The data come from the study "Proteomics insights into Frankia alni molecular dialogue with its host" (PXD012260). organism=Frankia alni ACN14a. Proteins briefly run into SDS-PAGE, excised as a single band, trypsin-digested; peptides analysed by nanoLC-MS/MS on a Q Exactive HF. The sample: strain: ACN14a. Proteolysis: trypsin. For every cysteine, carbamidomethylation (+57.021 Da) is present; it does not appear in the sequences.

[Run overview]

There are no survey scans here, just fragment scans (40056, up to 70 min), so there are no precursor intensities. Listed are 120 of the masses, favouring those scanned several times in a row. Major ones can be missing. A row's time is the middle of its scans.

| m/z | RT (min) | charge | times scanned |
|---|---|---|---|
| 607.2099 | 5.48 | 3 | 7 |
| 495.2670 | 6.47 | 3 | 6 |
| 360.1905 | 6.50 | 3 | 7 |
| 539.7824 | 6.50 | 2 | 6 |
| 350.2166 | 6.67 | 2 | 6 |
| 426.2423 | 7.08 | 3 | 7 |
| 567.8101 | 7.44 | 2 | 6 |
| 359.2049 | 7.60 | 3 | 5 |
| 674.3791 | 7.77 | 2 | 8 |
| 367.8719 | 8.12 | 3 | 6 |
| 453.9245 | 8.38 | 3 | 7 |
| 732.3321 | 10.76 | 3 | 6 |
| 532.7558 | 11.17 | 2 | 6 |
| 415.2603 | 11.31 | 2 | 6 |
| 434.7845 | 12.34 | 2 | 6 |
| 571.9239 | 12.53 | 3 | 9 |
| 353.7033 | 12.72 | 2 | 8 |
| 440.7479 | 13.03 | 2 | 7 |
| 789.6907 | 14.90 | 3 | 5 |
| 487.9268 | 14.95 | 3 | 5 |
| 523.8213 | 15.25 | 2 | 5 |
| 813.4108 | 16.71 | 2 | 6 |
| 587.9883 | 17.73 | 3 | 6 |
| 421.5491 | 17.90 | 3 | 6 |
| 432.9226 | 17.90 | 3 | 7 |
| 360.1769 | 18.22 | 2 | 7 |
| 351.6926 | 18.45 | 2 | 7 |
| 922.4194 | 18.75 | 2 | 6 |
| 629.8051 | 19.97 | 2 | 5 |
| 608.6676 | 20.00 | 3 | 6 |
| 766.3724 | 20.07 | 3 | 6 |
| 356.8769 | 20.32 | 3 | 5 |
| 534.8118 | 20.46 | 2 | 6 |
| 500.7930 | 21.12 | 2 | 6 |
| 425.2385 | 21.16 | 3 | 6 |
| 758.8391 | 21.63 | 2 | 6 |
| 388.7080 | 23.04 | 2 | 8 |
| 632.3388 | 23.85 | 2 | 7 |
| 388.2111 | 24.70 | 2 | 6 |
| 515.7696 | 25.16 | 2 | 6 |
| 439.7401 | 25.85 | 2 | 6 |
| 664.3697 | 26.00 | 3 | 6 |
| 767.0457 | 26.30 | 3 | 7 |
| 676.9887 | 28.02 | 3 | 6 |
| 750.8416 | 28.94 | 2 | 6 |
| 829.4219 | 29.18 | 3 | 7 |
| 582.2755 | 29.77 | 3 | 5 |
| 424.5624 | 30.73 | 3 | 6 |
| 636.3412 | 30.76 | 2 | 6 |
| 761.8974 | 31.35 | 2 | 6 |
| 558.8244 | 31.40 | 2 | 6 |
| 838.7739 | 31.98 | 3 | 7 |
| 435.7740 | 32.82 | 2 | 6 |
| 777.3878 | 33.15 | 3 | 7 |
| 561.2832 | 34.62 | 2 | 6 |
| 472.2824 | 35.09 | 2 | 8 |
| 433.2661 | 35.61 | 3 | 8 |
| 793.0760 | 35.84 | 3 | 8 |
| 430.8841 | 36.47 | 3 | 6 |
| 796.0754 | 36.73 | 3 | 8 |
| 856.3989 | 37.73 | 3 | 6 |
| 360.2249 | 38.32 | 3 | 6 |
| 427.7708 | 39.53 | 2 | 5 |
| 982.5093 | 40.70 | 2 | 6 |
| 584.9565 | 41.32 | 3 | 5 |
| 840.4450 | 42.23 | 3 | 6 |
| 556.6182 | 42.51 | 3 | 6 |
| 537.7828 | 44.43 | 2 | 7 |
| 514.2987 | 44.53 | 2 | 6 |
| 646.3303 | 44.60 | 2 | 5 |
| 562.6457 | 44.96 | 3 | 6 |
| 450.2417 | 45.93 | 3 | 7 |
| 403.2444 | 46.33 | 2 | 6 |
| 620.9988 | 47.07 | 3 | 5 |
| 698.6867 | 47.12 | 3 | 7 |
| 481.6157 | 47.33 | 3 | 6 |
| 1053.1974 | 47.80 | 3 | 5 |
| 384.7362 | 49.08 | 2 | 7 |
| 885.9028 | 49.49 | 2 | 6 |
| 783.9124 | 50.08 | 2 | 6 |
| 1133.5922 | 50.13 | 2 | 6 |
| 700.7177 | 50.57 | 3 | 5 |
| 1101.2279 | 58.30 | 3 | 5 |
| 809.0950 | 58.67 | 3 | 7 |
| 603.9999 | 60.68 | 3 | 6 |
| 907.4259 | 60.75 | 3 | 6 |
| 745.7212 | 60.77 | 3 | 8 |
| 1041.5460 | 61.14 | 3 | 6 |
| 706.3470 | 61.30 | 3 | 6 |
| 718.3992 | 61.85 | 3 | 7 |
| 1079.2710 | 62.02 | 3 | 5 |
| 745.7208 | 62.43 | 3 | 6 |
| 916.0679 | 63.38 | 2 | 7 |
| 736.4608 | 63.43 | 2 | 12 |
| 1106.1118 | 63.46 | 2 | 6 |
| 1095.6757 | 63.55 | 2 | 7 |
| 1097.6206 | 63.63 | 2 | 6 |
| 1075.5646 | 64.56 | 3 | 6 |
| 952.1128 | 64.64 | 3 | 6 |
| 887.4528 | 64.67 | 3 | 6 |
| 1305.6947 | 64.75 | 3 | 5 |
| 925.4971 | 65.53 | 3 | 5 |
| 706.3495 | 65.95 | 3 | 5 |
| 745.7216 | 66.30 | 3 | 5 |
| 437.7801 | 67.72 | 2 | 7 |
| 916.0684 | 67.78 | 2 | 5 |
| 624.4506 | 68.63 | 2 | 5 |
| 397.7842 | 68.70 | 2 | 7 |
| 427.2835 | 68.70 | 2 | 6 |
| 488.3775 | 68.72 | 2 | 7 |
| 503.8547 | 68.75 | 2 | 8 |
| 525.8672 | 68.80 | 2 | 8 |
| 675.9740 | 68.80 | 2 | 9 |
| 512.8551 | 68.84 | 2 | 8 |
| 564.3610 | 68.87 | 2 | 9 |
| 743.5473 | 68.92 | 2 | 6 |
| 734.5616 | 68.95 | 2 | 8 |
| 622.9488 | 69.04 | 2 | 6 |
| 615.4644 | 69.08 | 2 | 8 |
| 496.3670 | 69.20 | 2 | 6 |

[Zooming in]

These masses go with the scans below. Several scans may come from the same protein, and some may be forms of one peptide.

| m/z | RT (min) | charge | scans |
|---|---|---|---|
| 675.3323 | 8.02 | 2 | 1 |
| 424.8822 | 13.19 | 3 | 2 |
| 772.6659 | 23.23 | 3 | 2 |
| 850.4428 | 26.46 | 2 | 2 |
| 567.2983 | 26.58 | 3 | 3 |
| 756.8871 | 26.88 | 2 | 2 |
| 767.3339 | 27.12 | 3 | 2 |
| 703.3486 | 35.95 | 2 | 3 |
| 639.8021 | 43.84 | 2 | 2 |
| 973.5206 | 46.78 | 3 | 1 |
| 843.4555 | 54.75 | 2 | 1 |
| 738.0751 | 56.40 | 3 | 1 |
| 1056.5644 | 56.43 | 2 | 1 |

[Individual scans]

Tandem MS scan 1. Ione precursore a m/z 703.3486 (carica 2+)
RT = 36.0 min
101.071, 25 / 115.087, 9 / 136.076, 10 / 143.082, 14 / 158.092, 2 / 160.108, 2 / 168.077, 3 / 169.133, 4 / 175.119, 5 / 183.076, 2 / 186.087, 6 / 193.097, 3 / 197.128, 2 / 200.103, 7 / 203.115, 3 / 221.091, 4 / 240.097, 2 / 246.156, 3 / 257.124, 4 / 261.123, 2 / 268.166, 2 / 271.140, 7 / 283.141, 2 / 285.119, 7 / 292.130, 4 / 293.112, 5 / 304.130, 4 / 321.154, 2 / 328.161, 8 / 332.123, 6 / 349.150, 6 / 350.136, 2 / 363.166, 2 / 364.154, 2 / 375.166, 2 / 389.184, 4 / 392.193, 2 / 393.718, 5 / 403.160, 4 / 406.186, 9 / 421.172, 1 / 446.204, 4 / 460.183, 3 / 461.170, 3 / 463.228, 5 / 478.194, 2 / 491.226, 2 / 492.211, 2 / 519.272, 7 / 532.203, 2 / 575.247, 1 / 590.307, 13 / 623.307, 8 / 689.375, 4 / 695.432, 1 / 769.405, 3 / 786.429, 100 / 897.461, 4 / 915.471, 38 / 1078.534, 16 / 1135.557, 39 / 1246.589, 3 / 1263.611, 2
Hits:
1. AAQGYEPVALCAR (0.99)
Explained peaks: 786.43 y7+, 1135.56 y10+, 915.47 y8+, 101.07 immonium Q, 1078.53 y9+, 143.08 b2+, 590.31 y5+, 136.08 immonium Y, 406.19 y3+, 115.09 a2+, 328.16 b4+, 623.31 y11-H2O++, 271.14 b3+, 519.27 y4+, 200.10 int(AQ), 186.09 int(QG), 349.15 int(QGY), 332.12 int(GYE-H2O), 393.72 y7++, 463.23 a5+, 175.12 y1+, 293.11 int(YE), 897.46 y8-H2O+, 221.09 int(GY), 689.38 y6+, 169.13 int(PV-CO), 257.12 int(AQG), 246.16 y2+, 193.10 int(GY-CO), 1246.59 y11-NH3+, 769.41 y7-NH3+, 478.19 int(QGYE), 491.23 b5+, 350.14 int(GYE), 1263.61 y11+, 268.17 int(PVA), 158.09 y1-NH3+, 197.13 int(PV)

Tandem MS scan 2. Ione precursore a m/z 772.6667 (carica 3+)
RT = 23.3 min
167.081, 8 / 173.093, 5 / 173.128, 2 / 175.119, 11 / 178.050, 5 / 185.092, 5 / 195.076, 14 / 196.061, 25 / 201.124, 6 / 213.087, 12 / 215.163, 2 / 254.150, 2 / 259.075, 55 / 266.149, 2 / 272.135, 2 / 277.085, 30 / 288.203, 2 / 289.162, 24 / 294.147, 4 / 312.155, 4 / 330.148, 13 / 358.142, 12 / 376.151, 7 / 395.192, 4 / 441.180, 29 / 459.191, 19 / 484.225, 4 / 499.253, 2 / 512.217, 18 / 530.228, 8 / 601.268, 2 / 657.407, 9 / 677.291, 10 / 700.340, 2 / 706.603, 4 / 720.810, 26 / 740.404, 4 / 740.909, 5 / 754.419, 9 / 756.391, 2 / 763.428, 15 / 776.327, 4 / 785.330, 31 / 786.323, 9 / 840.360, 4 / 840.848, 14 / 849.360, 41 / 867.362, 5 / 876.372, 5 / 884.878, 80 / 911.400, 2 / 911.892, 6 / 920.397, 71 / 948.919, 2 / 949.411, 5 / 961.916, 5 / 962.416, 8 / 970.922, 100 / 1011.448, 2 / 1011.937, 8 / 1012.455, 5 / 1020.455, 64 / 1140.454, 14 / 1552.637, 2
Hits:
1. EM(+15.99)VTAAQESGRPTGCCFENR (0.99)
Explained peaks: 970.92 y17++, 884.88 y15++, 920.40 y16++, 1020.46 y18++, 259.08 b2-H2O+, 849.36 y14++, 785.33 y13++, 277.09 b2+, 720.81 y12++, 289.16 y2+, 459.19 b4-H2O+, 840.85 y14-NH3++, 1140.45 y9+, 358.14 b3-H2O+, 213.09 b2-CH4SO+, 175.12 y1+, 677.29 y11++, 962.42 y17-NH3++, 1011.94 y18-NH3++, 530.23 b5-H2O+, 376.15 b3+, 201.12 int(VT), 911.89 y16-NH3++, 876.37 b8+, 961.92 y17-H2O++, 173.09 int(TA), 867.36 b16-H2O++, 840.36 y14-H2O++, 776.33 y13-H2O++, 312.16 b3-CH4SO+, 272.14 y2-NH3+, 601.27 b6-H2O+, 1552.64 y13-NH3+, 911.40 y16-H2O++, 1011.45 y18-H2O++, 173.13 int(VT-CO)

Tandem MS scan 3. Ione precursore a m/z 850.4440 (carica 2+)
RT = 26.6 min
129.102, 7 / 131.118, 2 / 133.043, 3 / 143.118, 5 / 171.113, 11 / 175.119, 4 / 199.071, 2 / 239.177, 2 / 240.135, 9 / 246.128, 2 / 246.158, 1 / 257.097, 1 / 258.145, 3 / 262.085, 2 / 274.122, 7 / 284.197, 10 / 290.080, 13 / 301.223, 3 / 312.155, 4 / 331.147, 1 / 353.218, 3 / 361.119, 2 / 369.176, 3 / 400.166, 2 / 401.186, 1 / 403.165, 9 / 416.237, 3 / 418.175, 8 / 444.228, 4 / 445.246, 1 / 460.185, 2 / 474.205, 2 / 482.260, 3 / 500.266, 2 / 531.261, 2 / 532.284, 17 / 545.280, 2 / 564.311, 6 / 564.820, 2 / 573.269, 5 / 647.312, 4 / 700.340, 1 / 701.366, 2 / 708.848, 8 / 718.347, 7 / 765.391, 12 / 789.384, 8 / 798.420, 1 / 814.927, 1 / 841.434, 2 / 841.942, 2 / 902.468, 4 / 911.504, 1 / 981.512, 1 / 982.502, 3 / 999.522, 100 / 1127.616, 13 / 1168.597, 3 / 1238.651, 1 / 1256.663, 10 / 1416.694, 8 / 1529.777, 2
Hits:
1. AVLCEKPLAADSAQAR (0.99)
Explained peaks: 999.52 y10+, 532.28 y5+, 290.08 int(CE), 1127.62 y11+, 765.39 y14++, 171.11 b2+, 1256.66 y12+, 284.20 b3+, 403.17 int(LCE), 240.14 int(EK-H2O), 1416.69 y13+, 418.18 int(CEK), 708.85 y13++, 789.38 y8+, 274.12 int(LC), 718.35 y7+, 564.31 y11++, 143.12 a2+, 573.27 b5+, 902.47 y9+, 444.23 b4+, 175.12 y1+, 647.31 y6+, 353.22 int(PLAA), 982.50 y10-NH3+, 258.15 int(EK), 133.04 immonium C(cam), 1168.60 b11+, 531.26 int(LCEK), 400.17 int(CEK-H2O), 841.94 p-H2O++ M+1, 701.37 b6+, 500.27 y10++, 262.09 int(CE-CO), 1529.78 y14+, 841.43 p-H2O++, 545.28 a5+, 246.13 int(LC-CO), 911.50 b8+, 1238.65 y12-H2O+, 814.93 y15++, 981.51 y10-H2O+, 246.16 y2+, 798.42 b7+, 700.34 y7-H2O+

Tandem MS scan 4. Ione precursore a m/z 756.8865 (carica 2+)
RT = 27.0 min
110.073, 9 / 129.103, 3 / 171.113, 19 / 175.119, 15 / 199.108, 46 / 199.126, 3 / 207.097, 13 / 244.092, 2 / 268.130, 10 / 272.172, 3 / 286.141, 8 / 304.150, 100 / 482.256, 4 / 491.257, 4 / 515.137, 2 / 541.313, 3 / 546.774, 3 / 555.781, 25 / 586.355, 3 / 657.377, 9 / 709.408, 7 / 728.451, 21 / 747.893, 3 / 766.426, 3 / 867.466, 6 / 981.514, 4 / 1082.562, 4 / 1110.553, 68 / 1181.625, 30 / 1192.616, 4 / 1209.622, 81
Hits:
1. RPLSSPAGTNEVPTS (0.99)
Explained peaks: 304.15 y3+, 1209.62 b12+, 1110.55 b11+, 199.11 int(PT), 1181.63 a12+, 555.78 b11++, 171.11 int(PT-CO), 207.10 y2+, 286.14 y3-H2O+, 709.41 b7+, 867.47 b9+, 491.26 b10++, 1082.56 a11+, 981.51 b10+, 482.26 b10-H2O++, 766.43 b8+, 546.77 b11-H2O++, 541.31 b5+, 244.09 int(NE)

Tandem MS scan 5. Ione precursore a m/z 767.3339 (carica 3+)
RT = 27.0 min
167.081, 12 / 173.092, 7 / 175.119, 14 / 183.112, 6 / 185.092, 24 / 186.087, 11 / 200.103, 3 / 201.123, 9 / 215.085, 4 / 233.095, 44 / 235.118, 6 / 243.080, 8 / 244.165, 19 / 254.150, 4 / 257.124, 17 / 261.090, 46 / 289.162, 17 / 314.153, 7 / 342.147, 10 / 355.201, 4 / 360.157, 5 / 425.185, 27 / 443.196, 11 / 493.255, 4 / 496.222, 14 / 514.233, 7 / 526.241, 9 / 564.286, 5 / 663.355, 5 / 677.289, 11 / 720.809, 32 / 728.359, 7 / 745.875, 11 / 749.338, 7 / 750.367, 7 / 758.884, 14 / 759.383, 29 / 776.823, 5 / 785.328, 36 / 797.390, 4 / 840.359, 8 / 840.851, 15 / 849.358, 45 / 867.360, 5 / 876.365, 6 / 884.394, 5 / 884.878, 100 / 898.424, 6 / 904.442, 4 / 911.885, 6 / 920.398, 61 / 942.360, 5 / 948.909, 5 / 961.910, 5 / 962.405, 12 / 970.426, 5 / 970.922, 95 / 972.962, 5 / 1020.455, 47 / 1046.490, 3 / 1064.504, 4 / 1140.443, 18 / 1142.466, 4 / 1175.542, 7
Relative to scan 2, the neutral mass is about 16.00 Da lighter. Shared peaks include that scan's y11++, y12++, y13++, y14++, y15++, y16++, y17++ and y18++. Shifted by that mass: that scan's b2+ to 261.09, b3+ to 360.16.
Hits:
1. EMVTAAQESGRPTGCCFENR (0.99)
Explained peaks: 884.88 y15++, 970.92 y17++, 920.40 y16++, 1020.46 y18++, 261.09 b2+, 849.36 y14++, 233.10 a2+, 785.33 y13++, 720.81 y12++, 289.16 y2+, 840.85 y14-NH3++, 175.12 y1+, 962.41 y17-NH3++, 443.20 b4-H2O+, 677.29 y11++, 342.15 b3-H2O+, 201.12 int(VT), 243.08 b2-H2O+, 840.36 y14-H2O++, 173.09 int(TA), 514.23 b5-H2O+, 876.37 y15-NH3++, 183.11 int(VT-H2O), 911.89 y16-NH3++, 360.16 b3+, 776.82 y13-NH3++, 961.91 y17-H2O++, 942.36 y7+, 200.10 int(AQ)
Probable co-eluting peptide: GQAVHAVQDASHTLDPHYQPK (3+), giving 186.09 b2+, 244.17 y2+, 257.12 b3+, 493.26 b5+, 564.29 b6+, 663.36 b7+

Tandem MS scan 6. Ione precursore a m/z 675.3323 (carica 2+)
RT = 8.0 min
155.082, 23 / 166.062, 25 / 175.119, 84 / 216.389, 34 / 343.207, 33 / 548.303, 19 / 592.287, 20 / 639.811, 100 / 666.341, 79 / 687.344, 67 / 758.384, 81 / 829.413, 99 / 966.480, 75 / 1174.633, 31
Hits:
1. APGSAHAAGTGEPAR (0.99)
Explained peaks: 639.81 y14++, 829.41 y9+, 175.12 y1+, 758.38 y8+, 966.48 y10+, 687.34 y7+, 343.21 y3+, 155.08 int(PG), 592.29 b7+

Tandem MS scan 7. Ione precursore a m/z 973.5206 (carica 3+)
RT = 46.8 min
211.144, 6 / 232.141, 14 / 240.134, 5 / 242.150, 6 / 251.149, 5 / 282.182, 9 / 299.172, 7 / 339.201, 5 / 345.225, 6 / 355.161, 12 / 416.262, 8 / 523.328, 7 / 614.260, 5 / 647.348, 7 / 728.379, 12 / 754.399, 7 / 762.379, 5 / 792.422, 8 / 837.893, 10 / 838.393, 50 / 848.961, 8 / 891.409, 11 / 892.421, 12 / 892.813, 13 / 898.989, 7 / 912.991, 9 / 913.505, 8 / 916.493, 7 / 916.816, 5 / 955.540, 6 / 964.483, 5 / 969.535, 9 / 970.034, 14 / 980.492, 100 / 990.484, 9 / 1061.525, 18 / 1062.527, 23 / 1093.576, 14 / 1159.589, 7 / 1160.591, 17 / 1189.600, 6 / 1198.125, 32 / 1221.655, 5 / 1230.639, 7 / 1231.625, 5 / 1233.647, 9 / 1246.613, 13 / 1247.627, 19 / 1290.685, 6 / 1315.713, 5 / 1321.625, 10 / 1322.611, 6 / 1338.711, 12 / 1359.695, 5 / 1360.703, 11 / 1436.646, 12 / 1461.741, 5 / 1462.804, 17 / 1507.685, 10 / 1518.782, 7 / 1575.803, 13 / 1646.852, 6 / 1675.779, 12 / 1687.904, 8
Hits:
1. GLAPLAPIEREPAFPQHLPEGLAGHGSR at M+1 (0.90)
Explained peaks: 980.49 y10+, 1198.13 y22++, 1462.80 b14+, 1093.58 y11+, 970.03 b18++ M+1, 892.81 y25+++, 728.38 y14++, 1338.71 y25++, 1233.65 y23++, 282.18 int(LAP), 969.54 b18++, 912.99 b17++, 1687.90 b16+, 754.40 y8+, 299.17 int(GLAG), 523.33 b6+, 1230.64 y12+, 242.15 b3+, 1189.60 y22-NH3++, 339.20 b4+

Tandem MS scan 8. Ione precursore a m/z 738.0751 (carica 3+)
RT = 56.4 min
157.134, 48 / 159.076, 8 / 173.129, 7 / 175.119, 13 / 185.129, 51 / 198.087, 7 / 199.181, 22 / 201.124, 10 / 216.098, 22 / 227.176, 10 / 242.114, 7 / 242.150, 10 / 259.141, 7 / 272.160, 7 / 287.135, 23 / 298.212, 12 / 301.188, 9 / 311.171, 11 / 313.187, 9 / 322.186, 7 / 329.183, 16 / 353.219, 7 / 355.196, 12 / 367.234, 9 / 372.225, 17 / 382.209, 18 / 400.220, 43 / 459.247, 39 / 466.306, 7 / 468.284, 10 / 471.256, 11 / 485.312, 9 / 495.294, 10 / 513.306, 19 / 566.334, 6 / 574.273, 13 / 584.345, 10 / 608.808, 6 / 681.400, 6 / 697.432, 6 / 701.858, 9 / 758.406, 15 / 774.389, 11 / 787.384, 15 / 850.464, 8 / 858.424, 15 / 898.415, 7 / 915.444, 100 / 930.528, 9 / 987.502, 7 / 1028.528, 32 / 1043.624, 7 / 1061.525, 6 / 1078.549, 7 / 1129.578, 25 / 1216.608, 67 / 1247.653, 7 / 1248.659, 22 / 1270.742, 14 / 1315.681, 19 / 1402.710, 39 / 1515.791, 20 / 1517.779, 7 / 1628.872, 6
Hits:
1. LASGAIAILSVSTIGANVDHFR (0.99)
Explained peaks: 915.44 y8+, 1216.61 y11+, 185.13 b2+, 157.13 a2+, 400.22 b5+, 459.25 y3+, 1402.71 y13+, 1028.53 y9+, 1129.58 y10+, 287.14 int(ASGA), 199.18 int(IL-CO), 216.10 int(ASG), 1515.79 y14+, 513.31 b6+, 1315.68 y12+, 382.21 b5-H2O+, 372.23 a5+, 329.18 b4+, 787.38 y6+, 758.41 y14++, 858.42 y7+, 574.27 y4+, 175.12 y1+, 298.21 int(IAI), 311.17 b4-H2O+, 495.29 b6-H2O+, 584.35 b7+, 242.15 int(GAI), 201.12 int(LS), 227.18 int(IL), 313.19 int(GAIA), 485.31 a6+, 301.19 a4+, 701.86 y13++, 850.46 y16++, 159.08 int(AS), 322.19 y2+, 898.42 y8-NH3+, 198.09 int(ASG-H2O), 173.13 int(LS-CO), 272.16 b3+, 697.43 b8+, 1628.87 y15+, 608.81 y11++, 566.33 b7-H2O+

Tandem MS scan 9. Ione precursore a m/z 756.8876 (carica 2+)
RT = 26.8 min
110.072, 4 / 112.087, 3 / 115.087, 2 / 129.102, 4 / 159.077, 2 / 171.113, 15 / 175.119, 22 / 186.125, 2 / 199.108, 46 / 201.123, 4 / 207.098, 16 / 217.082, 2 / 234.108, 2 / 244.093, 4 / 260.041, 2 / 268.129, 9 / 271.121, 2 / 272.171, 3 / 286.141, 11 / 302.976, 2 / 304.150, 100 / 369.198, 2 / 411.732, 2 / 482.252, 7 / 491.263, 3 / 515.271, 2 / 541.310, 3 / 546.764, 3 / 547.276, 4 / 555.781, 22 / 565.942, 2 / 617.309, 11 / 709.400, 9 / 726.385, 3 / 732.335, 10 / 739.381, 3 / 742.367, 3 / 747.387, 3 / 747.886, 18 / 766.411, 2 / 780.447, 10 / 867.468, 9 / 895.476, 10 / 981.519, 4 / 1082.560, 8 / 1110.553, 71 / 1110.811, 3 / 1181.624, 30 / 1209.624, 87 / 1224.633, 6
The same precursor as scan 4 and at about the same time. Recurring here: that scan's b9+, b10+, b10++, b11+, b11++, b12+, y2+ and y3+.
Hits:
1. RPLSSPAGTNEVPTS (0.99)
Explained peaks: 304.15 y3+, 1209.62 b12+, 1110.55 b11+, 199.11 int(PT), 1181.62 a12+, 555.78 b11++, 747.89 p-H2O++, 207.10 y2+, 171.11 int(PT-CO), 286.14 y3-H2O+, 867.47 b9+, 709.40 b7+, 1082.56 a11+, 482.25 b10-H2O++, 981.52 b10+, 244.09 int(NE), 201.12 int(LS), 491.26 b10++, 112.09 immonium R-NH3, 541.31 b5+, 159.08 int(GT)

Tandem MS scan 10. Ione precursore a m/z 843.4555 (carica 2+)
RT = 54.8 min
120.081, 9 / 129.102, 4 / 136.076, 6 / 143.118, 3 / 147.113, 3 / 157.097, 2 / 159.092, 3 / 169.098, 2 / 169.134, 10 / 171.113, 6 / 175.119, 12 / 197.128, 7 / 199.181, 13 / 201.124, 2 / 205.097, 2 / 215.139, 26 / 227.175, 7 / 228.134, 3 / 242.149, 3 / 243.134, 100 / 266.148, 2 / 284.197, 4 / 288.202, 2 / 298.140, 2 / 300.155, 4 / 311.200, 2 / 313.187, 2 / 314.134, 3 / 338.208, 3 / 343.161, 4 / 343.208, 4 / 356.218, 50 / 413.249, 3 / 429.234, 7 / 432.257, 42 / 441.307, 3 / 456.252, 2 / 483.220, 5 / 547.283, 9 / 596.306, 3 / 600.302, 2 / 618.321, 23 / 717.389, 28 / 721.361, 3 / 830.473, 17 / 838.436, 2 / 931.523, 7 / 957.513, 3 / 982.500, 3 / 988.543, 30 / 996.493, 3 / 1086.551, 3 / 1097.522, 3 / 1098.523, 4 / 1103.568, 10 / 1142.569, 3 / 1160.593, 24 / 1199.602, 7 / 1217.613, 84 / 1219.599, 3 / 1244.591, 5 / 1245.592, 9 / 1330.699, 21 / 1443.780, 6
Hits:
1. LELLGGDGTIVADGSLR (0.99)
Explained peaks: 243.13 b2+, 1217.61 y13+, 356.22 b3+, 432.26 y4+, 988.54 y10+, 717.39 y7+, 215.14 a2+, 1160.59 y12+, 618.32 y6+, 1330.70 y14+, 830.47 y8+, 199.18 int(LL-CO), 175.12 y1+, 1103.57 y11+, 547.28 y5+, 227.18 int(LL), 931.52 y9+, 1199.60 y13-H2O+, 171.11 int(LG), 1443.78 y15+, 343.16 int(LGGD), 284.20 int(LLG), 338.21 b3-H2O+, 228.13 int(LGG), 1086.55 y11-NH3+, 143.12 int(LG-CO), 838.44 b9-H2O+, 288.20 y2+, 201.12 int(SL)

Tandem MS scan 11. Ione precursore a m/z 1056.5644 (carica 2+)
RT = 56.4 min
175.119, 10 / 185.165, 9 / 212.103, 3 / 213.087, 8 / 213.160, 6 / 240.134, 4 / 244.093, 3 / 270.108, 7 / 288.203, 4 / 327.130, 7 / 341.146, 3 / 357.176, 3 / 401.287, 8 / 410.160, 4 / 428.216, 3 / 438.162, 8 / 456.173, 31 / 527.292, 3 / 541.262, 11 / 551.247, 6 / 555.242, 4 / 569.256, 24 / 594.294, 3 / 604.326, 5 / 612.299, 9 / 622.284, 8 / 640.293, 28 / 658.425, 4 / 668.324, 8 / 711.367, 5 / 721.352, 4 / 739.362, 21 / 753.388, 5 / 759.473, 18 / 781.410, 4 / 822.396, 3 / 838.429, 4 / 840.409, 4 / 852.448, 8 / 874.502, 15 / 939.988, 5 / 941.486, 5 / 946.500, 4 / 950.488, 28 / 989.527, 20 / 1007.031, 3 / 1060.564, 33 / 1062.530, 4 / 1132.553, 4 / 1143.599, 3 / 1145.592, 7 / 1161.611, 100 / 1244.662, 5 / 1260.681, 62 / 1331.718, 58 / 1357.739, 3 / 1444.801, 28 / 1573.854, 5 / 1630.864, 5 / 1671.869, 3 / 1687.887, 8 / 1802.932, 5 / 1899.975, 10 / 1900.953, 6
Hits:
1. VLPDGGELAVTADDTSAVLLR (0.99)
Explained peaks: 1161.61 y11+, 1260.68 y12+, 1331.72 y13+, 1060.56 y10+, 456.17 int(PDGGE), 950.49 y19++, 1444.80 y14+, 569.26 int(PDGGEL), 989.53 y9+, 759.47 y7+, 874.50 y8+, 175.12 y1+, 1899.98 y19+, 185.17 a2+, 213.09 int(PD), 668.32 b7+, 852.45 b9+, 401.29 y3+, 1687.89 y17+, 327.13 int(PDGG), 270.11 int(PDG), 213.16 b2+, 941.49 y19-H2O++, 1573.85 y15+, 1630.86 y16+, 288.20 y2+, 781.41 b8+, 658.43 y6+, 1007.03 y20++, 1143.60 y11-H2O+, 244.09 int(GGE), 357.18 int(GGEL)
Probable co-eluting peptide: NPEVDAQLVAQGVAEQLSSR (2+), giving 212.10 b2+, 341.15 b3+, 555.24 b5+, 946.50 y9+, 1145.59 y11+, 1244.66 y12+, 1357.74 y13+, 1671.87 y16+

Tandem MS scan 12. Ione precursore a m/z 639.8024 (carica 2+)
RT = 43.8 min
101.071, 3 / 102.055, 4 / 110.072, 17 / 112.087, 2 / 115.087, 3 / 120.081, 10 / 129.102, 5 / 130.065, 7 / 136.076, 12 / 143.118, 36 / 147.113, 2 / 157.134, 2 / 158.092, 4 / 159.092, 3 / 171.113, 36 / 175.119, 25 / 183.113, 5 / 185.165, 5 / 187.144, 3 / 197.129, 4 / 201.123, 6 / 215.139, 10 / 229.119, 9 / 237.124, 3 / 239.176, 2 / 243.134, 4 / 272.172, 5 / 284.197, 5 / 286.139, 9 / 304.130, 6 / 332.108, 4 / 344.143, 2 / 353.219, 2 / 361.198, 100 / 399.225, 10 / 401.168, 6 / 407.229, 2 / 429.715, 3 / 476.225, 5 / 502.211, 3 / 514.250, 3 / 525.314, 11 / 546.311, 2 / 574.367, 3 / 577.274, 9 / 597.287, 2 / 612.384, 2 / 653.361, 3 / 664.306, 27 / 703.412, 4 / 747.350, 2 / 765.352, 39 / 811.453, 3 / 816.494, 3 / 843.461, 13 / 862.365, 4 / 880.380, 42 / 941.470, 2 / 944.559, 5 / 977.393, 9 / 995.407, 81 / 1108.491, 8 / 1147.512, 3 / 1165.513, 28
Hits:
1. LGIDDTSTDWR (0.99)
Explained peaks: 361.20 y2+, 995.41 y8+, 880.38 y7+, 765.35 y6+, 171.11 b2+, 143.12 a2+, 1165.51 y10+, 664.31 y5+, 175.12 y1+, 399.23 b4+, 977.39 y8-H2O+, 229.12 int(ID), 286.14 int(GID), 577.27 y4+, 1108.49 y9+, 201.12 int(ID-CO), 401.17 int(GIDD), 476.23 y3+, 284.20 b3+, 862.37 y7-H2O+, 158.09 y1-NH3+, 332.11 int(DDT), 514.25 b5+, 159.09 immonium W, 1147.51 y10-H2O+, 344.14 int(IDD), 597.29 b6-H2O+, 112.09 immonium R-NH3

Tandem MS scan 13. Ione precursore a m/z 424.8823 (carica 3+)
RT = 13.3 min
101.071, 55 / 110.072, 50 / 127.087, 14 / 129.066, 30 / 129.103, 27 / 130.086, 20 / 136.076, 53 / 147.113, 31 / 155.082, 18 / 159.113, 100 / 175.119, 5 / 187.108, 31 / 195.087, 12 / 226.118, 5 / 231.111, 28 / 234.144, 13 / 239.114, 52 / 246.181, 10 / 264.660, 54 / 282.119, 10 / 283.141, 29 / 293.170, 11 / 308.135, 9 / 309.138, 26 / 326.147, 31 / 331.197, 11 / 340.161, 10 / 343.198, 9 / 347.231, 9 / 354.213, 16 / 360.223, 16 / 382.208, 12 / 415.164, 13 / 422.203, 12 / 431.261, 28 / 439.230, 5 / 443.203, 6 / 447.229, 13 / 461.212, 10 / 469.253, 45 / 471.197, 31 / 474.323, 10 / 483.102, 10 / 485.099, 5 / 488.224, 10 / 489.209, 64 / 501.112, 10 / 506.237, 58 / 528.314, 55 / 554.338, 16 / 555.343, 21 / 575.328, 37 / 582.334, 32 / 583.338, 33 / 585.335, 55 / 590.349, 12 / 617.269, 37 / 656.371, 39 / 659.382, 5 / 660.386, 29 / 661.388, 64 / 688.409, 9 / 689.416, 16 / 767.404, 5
Hits:
1. HTSYQAGPANVK (0.99)
Explained peaks: 489.21 b4+, 101.07 immonium Q, 528.31 y5+, 585.34 y6+, 264.66 y5++, 136.08 immonium Y, 239.11 b2+, 110.07 immonium H, 656.37 y7+, 617.27 b5+, 326.15 b3+, 471.20 b4-H2O+, 147.11 y1+, 129.07 int(AG), 283.14 int(PAN), 431.26 y4+, 129.10 y1-H2O+, 309.14 b5++, 130.09 y1-NH3+, 155.08 int(GP), 360.22 y3+, 127.09 int(GP-CO), 382.21 int(PANV), 293.17 y6++, 246.18 y2+, 340.16 int(GPAN), 461.21 a4+, 343.20 y3-NH3+, 308.14 b3-H2O+, 767.40 y8-NH3+, 226.12 int(AGP)
Probable co-eluting peptide: RGPTGIIGTNRK (3+), giving 469.25 b5+, 575.33 y5+, 582.33 b6+, 688.41 y6+

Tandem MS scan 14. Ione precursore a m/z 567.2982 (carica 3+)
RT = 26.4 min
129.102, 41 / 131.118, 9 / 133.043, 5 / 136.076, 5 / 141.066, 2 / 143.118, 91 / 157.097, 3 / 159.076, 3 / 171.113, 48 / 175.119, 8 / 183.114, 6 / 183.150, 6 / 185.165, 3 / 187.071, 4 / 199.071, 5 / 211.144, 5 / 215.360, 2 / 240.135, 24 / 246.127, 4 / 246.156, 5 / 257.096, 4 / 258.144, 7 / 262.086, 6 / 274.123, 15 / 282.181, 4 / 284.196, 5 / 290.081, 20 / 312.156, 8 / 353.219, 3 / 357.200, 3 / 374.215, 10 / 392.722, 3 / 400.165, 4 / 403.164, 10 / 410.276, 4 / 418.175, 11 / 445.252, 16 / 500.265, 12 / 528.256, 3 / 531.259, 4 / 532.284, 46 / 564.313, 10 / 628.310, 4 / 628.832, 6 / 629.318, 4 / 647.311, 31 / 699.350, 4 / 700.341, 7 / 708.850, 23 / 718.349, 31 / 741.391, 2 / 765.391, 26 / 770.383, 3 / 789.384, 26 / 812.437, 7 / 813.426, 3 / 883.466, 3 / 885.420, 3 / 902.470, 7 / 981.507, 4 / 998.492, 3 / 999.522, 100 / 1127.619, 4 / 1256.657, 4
The same neutral mass as scan 3, in a different charge state and at about the same time. The peaks in common include scan 3's y9+, y10+, y10++, y11+, y11++, y12+, y13++ and y14++.
Hits:
1. AVLCEKPLAADSAQAR (0.99)
Explained peaks: 999.52 y10+, 143.12 a2+, 171.11 b2+, 532.28 y5+, 647.31 y6+, 718.35 y7+, 789.38 y8+, 765.39 y14++, 240.14 int(EK-H2O), 708.85 y13++, 290.08 int(CE), 445.25 y4+, 274.12 int(LC), 500.27 y10++, 418.18 int(CEK), 403.16 int(LCE), 564.31 y11++, 374.22 y3+, 175.12 y1+, 258.14 int(EK), 902.47 y9+, 700.34 y7-H2O+, 262.09 int(CE-CO), 628.83 y12++, 183.15 int(PL-CO), 211.14 int(PL), 133.04 immonium C(cam), 246.16 y2+, 284.20 b3+, 981.51 y10-H2O+, 1127.62 y11+, 410.28 int(KPLA), 187.07 int(AD), 282.18 int(PLA), 246.13 int(LC-CO), 1256.66 y12+, 531.26 int(LCEK), 400.17 int(CEK-H2O), 159.08 int(SA), 353.22 int(PLAA), 141.07 int(SA-H2O)

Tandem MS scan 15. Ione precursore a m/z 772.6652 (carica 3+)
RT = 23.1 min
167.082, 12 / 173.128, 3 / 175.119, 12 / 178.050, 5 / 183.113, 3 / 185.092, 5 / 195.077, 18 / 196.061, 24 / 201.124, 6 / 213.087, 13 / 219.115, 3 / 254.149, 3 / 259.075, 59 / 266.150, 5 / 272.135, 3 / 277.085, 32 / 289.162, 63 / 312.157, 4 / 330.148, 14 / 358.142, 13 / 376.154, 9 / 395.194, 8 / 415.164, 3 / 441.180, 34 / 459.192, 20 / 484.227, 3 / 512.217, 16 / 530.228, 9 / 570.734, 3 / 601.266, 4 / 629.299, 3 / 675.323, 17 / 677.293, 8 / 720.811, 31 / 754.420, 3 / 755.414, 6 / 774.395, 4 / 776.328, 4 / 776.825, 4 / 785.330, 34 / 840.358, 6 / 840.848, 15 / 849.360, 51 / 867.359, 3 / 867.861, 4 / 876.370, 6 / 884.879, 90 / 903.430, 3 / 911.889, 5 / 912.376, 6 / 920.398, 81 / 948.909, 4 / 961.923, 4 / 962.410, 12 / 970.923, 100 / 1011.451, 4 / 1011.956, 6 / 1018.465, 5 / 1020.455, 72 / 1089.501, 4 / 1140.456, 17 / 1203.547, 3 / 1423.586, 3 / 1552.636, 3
The same precursor as scan 2 and at about the same time. The peaks in common include scan 2's y11++, y12++, y13++, y14++, y15++, y16++, y17++ and y18++.
Hits:
1. EM(+15.99)VTAAQESGRPTGCCFENR (0.99)
Explained peaks: 970.92 y17++, 884.88 y15++, 920.40 y16++, 1020.46 y18++, 289.16 y2+, 259.08 b2-H2O+, 849.36 y14++, 785.33 y13++, 277.09 b2+, 720.81 y12++, 459.19 b4-H2O+, 1140.46 y9+, 840.85 y14-NH3++, 213.09 b2-CH4SO+, 358.14 b3-H2O+, 175.12 y1+, 962.41 y17-NH3++, 530.23 b5-H2O+, 376.15 b3+, 677.29 y11++, 876.37 b8+, 1011.96 y18-H2O++ M+1, 201.12 int(VT), 840.36 y14-H2O++, 911.89 y16-NH3++, 961.92 y17-H2O++, 867.86 b16-H2O++ M+1, 312.16 b3-CH4SO+, 601.27 b6-H2O+, 776.83 y13-NH3++, 1011.45 y18-H2O++, 776.33 y13-H2O++, 183.11 int(VT-H2O), 1552.64 y13-NH3+, 867.36 b16-H2O++, 173.13 int(VT-CO), 272.14 y2-NH3+, 570.73 y9++, 1423.59 y12-NH3+

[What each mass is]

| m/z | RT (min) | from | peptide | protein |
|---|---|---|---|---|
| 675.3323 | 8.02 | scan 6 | APGSAHAAGTGEPAR | N-acetyltransferase (Q0RAY4) |
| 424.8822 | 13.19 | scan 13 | HTSYQAGPANVK | Myo-inositol 2-dehydrogenase (Q0RJW1) |
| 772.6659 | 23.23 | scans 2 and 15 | EM(+15.99)VTAAQESGRPTGCCFENR | Myo-inositol 2-dehydrogenase (Q0RJW1) |
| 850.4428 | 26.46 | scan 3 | AVLCEKPLAADSAQAR | Myo-inositol 2-dehydrogenase (Q0RJW1) |
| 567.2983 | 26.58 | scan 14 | AVLCEKPLAADSAQAR | Myo-inositol 2-dehydrogenase (Q0RJW1) |
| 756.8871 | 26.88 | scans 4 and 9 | RPLSSPAGTNEVPTS | N-acetyltransferase (Q0RAY4) |
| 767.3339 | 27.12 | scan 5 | EMVTAAQESGRPTGCCFENR | Myo-inositol 2-dehydrogenase (Q0RJW1) |
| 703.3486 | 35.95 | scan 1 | AAQGYEPVALCAR | Myo-inositol 2-dehydrogenase (Q0RJW1) |
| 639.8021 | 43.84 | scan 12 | LGIDDTSTDWR | Myo-inositol 2-dehydrogenase (Q0RJW1) |
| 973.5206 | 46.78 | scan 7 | GLAPLAPIEREPAFPQHLPEGLAGHGSR at M+1 | Myo-inositol 2-dehydrogenase (Q0RJW1) |
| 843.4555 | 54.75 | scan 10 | LELLGGDGTIVADGSLR | Myo-inositol 2-dehydrogenase (Q0RJW1) |
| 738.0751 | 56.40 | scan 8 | LASGAIAILSVSTIGANVDHFR | Myo-inositol 2-dehydrogenase (Q0RJW1) |
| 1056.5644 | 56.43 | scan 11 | VLPDGGELAVTADDTSAVLLR | Myo-inositol 2-dehydrogenase (Q0RJW1) |

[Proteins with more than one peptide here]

- Scans 1, 2, 3, 5, 7, 8, 10, 11, 12, 13, 14 and 15: 9 peptides of Myo-inositol 2-dehydrogenase (FRAAL3556, Q0RJW1). These scans cover residues 23-35, 47-57, 90-125 and 211-310 of its 360 residues.
- Scans 4, 6 and 9: 2 peptides of N-acetyltransferase (FRAAL6783, Q0RAY4). These scans cover residues 205-219 and 342-356 of its 356 residues.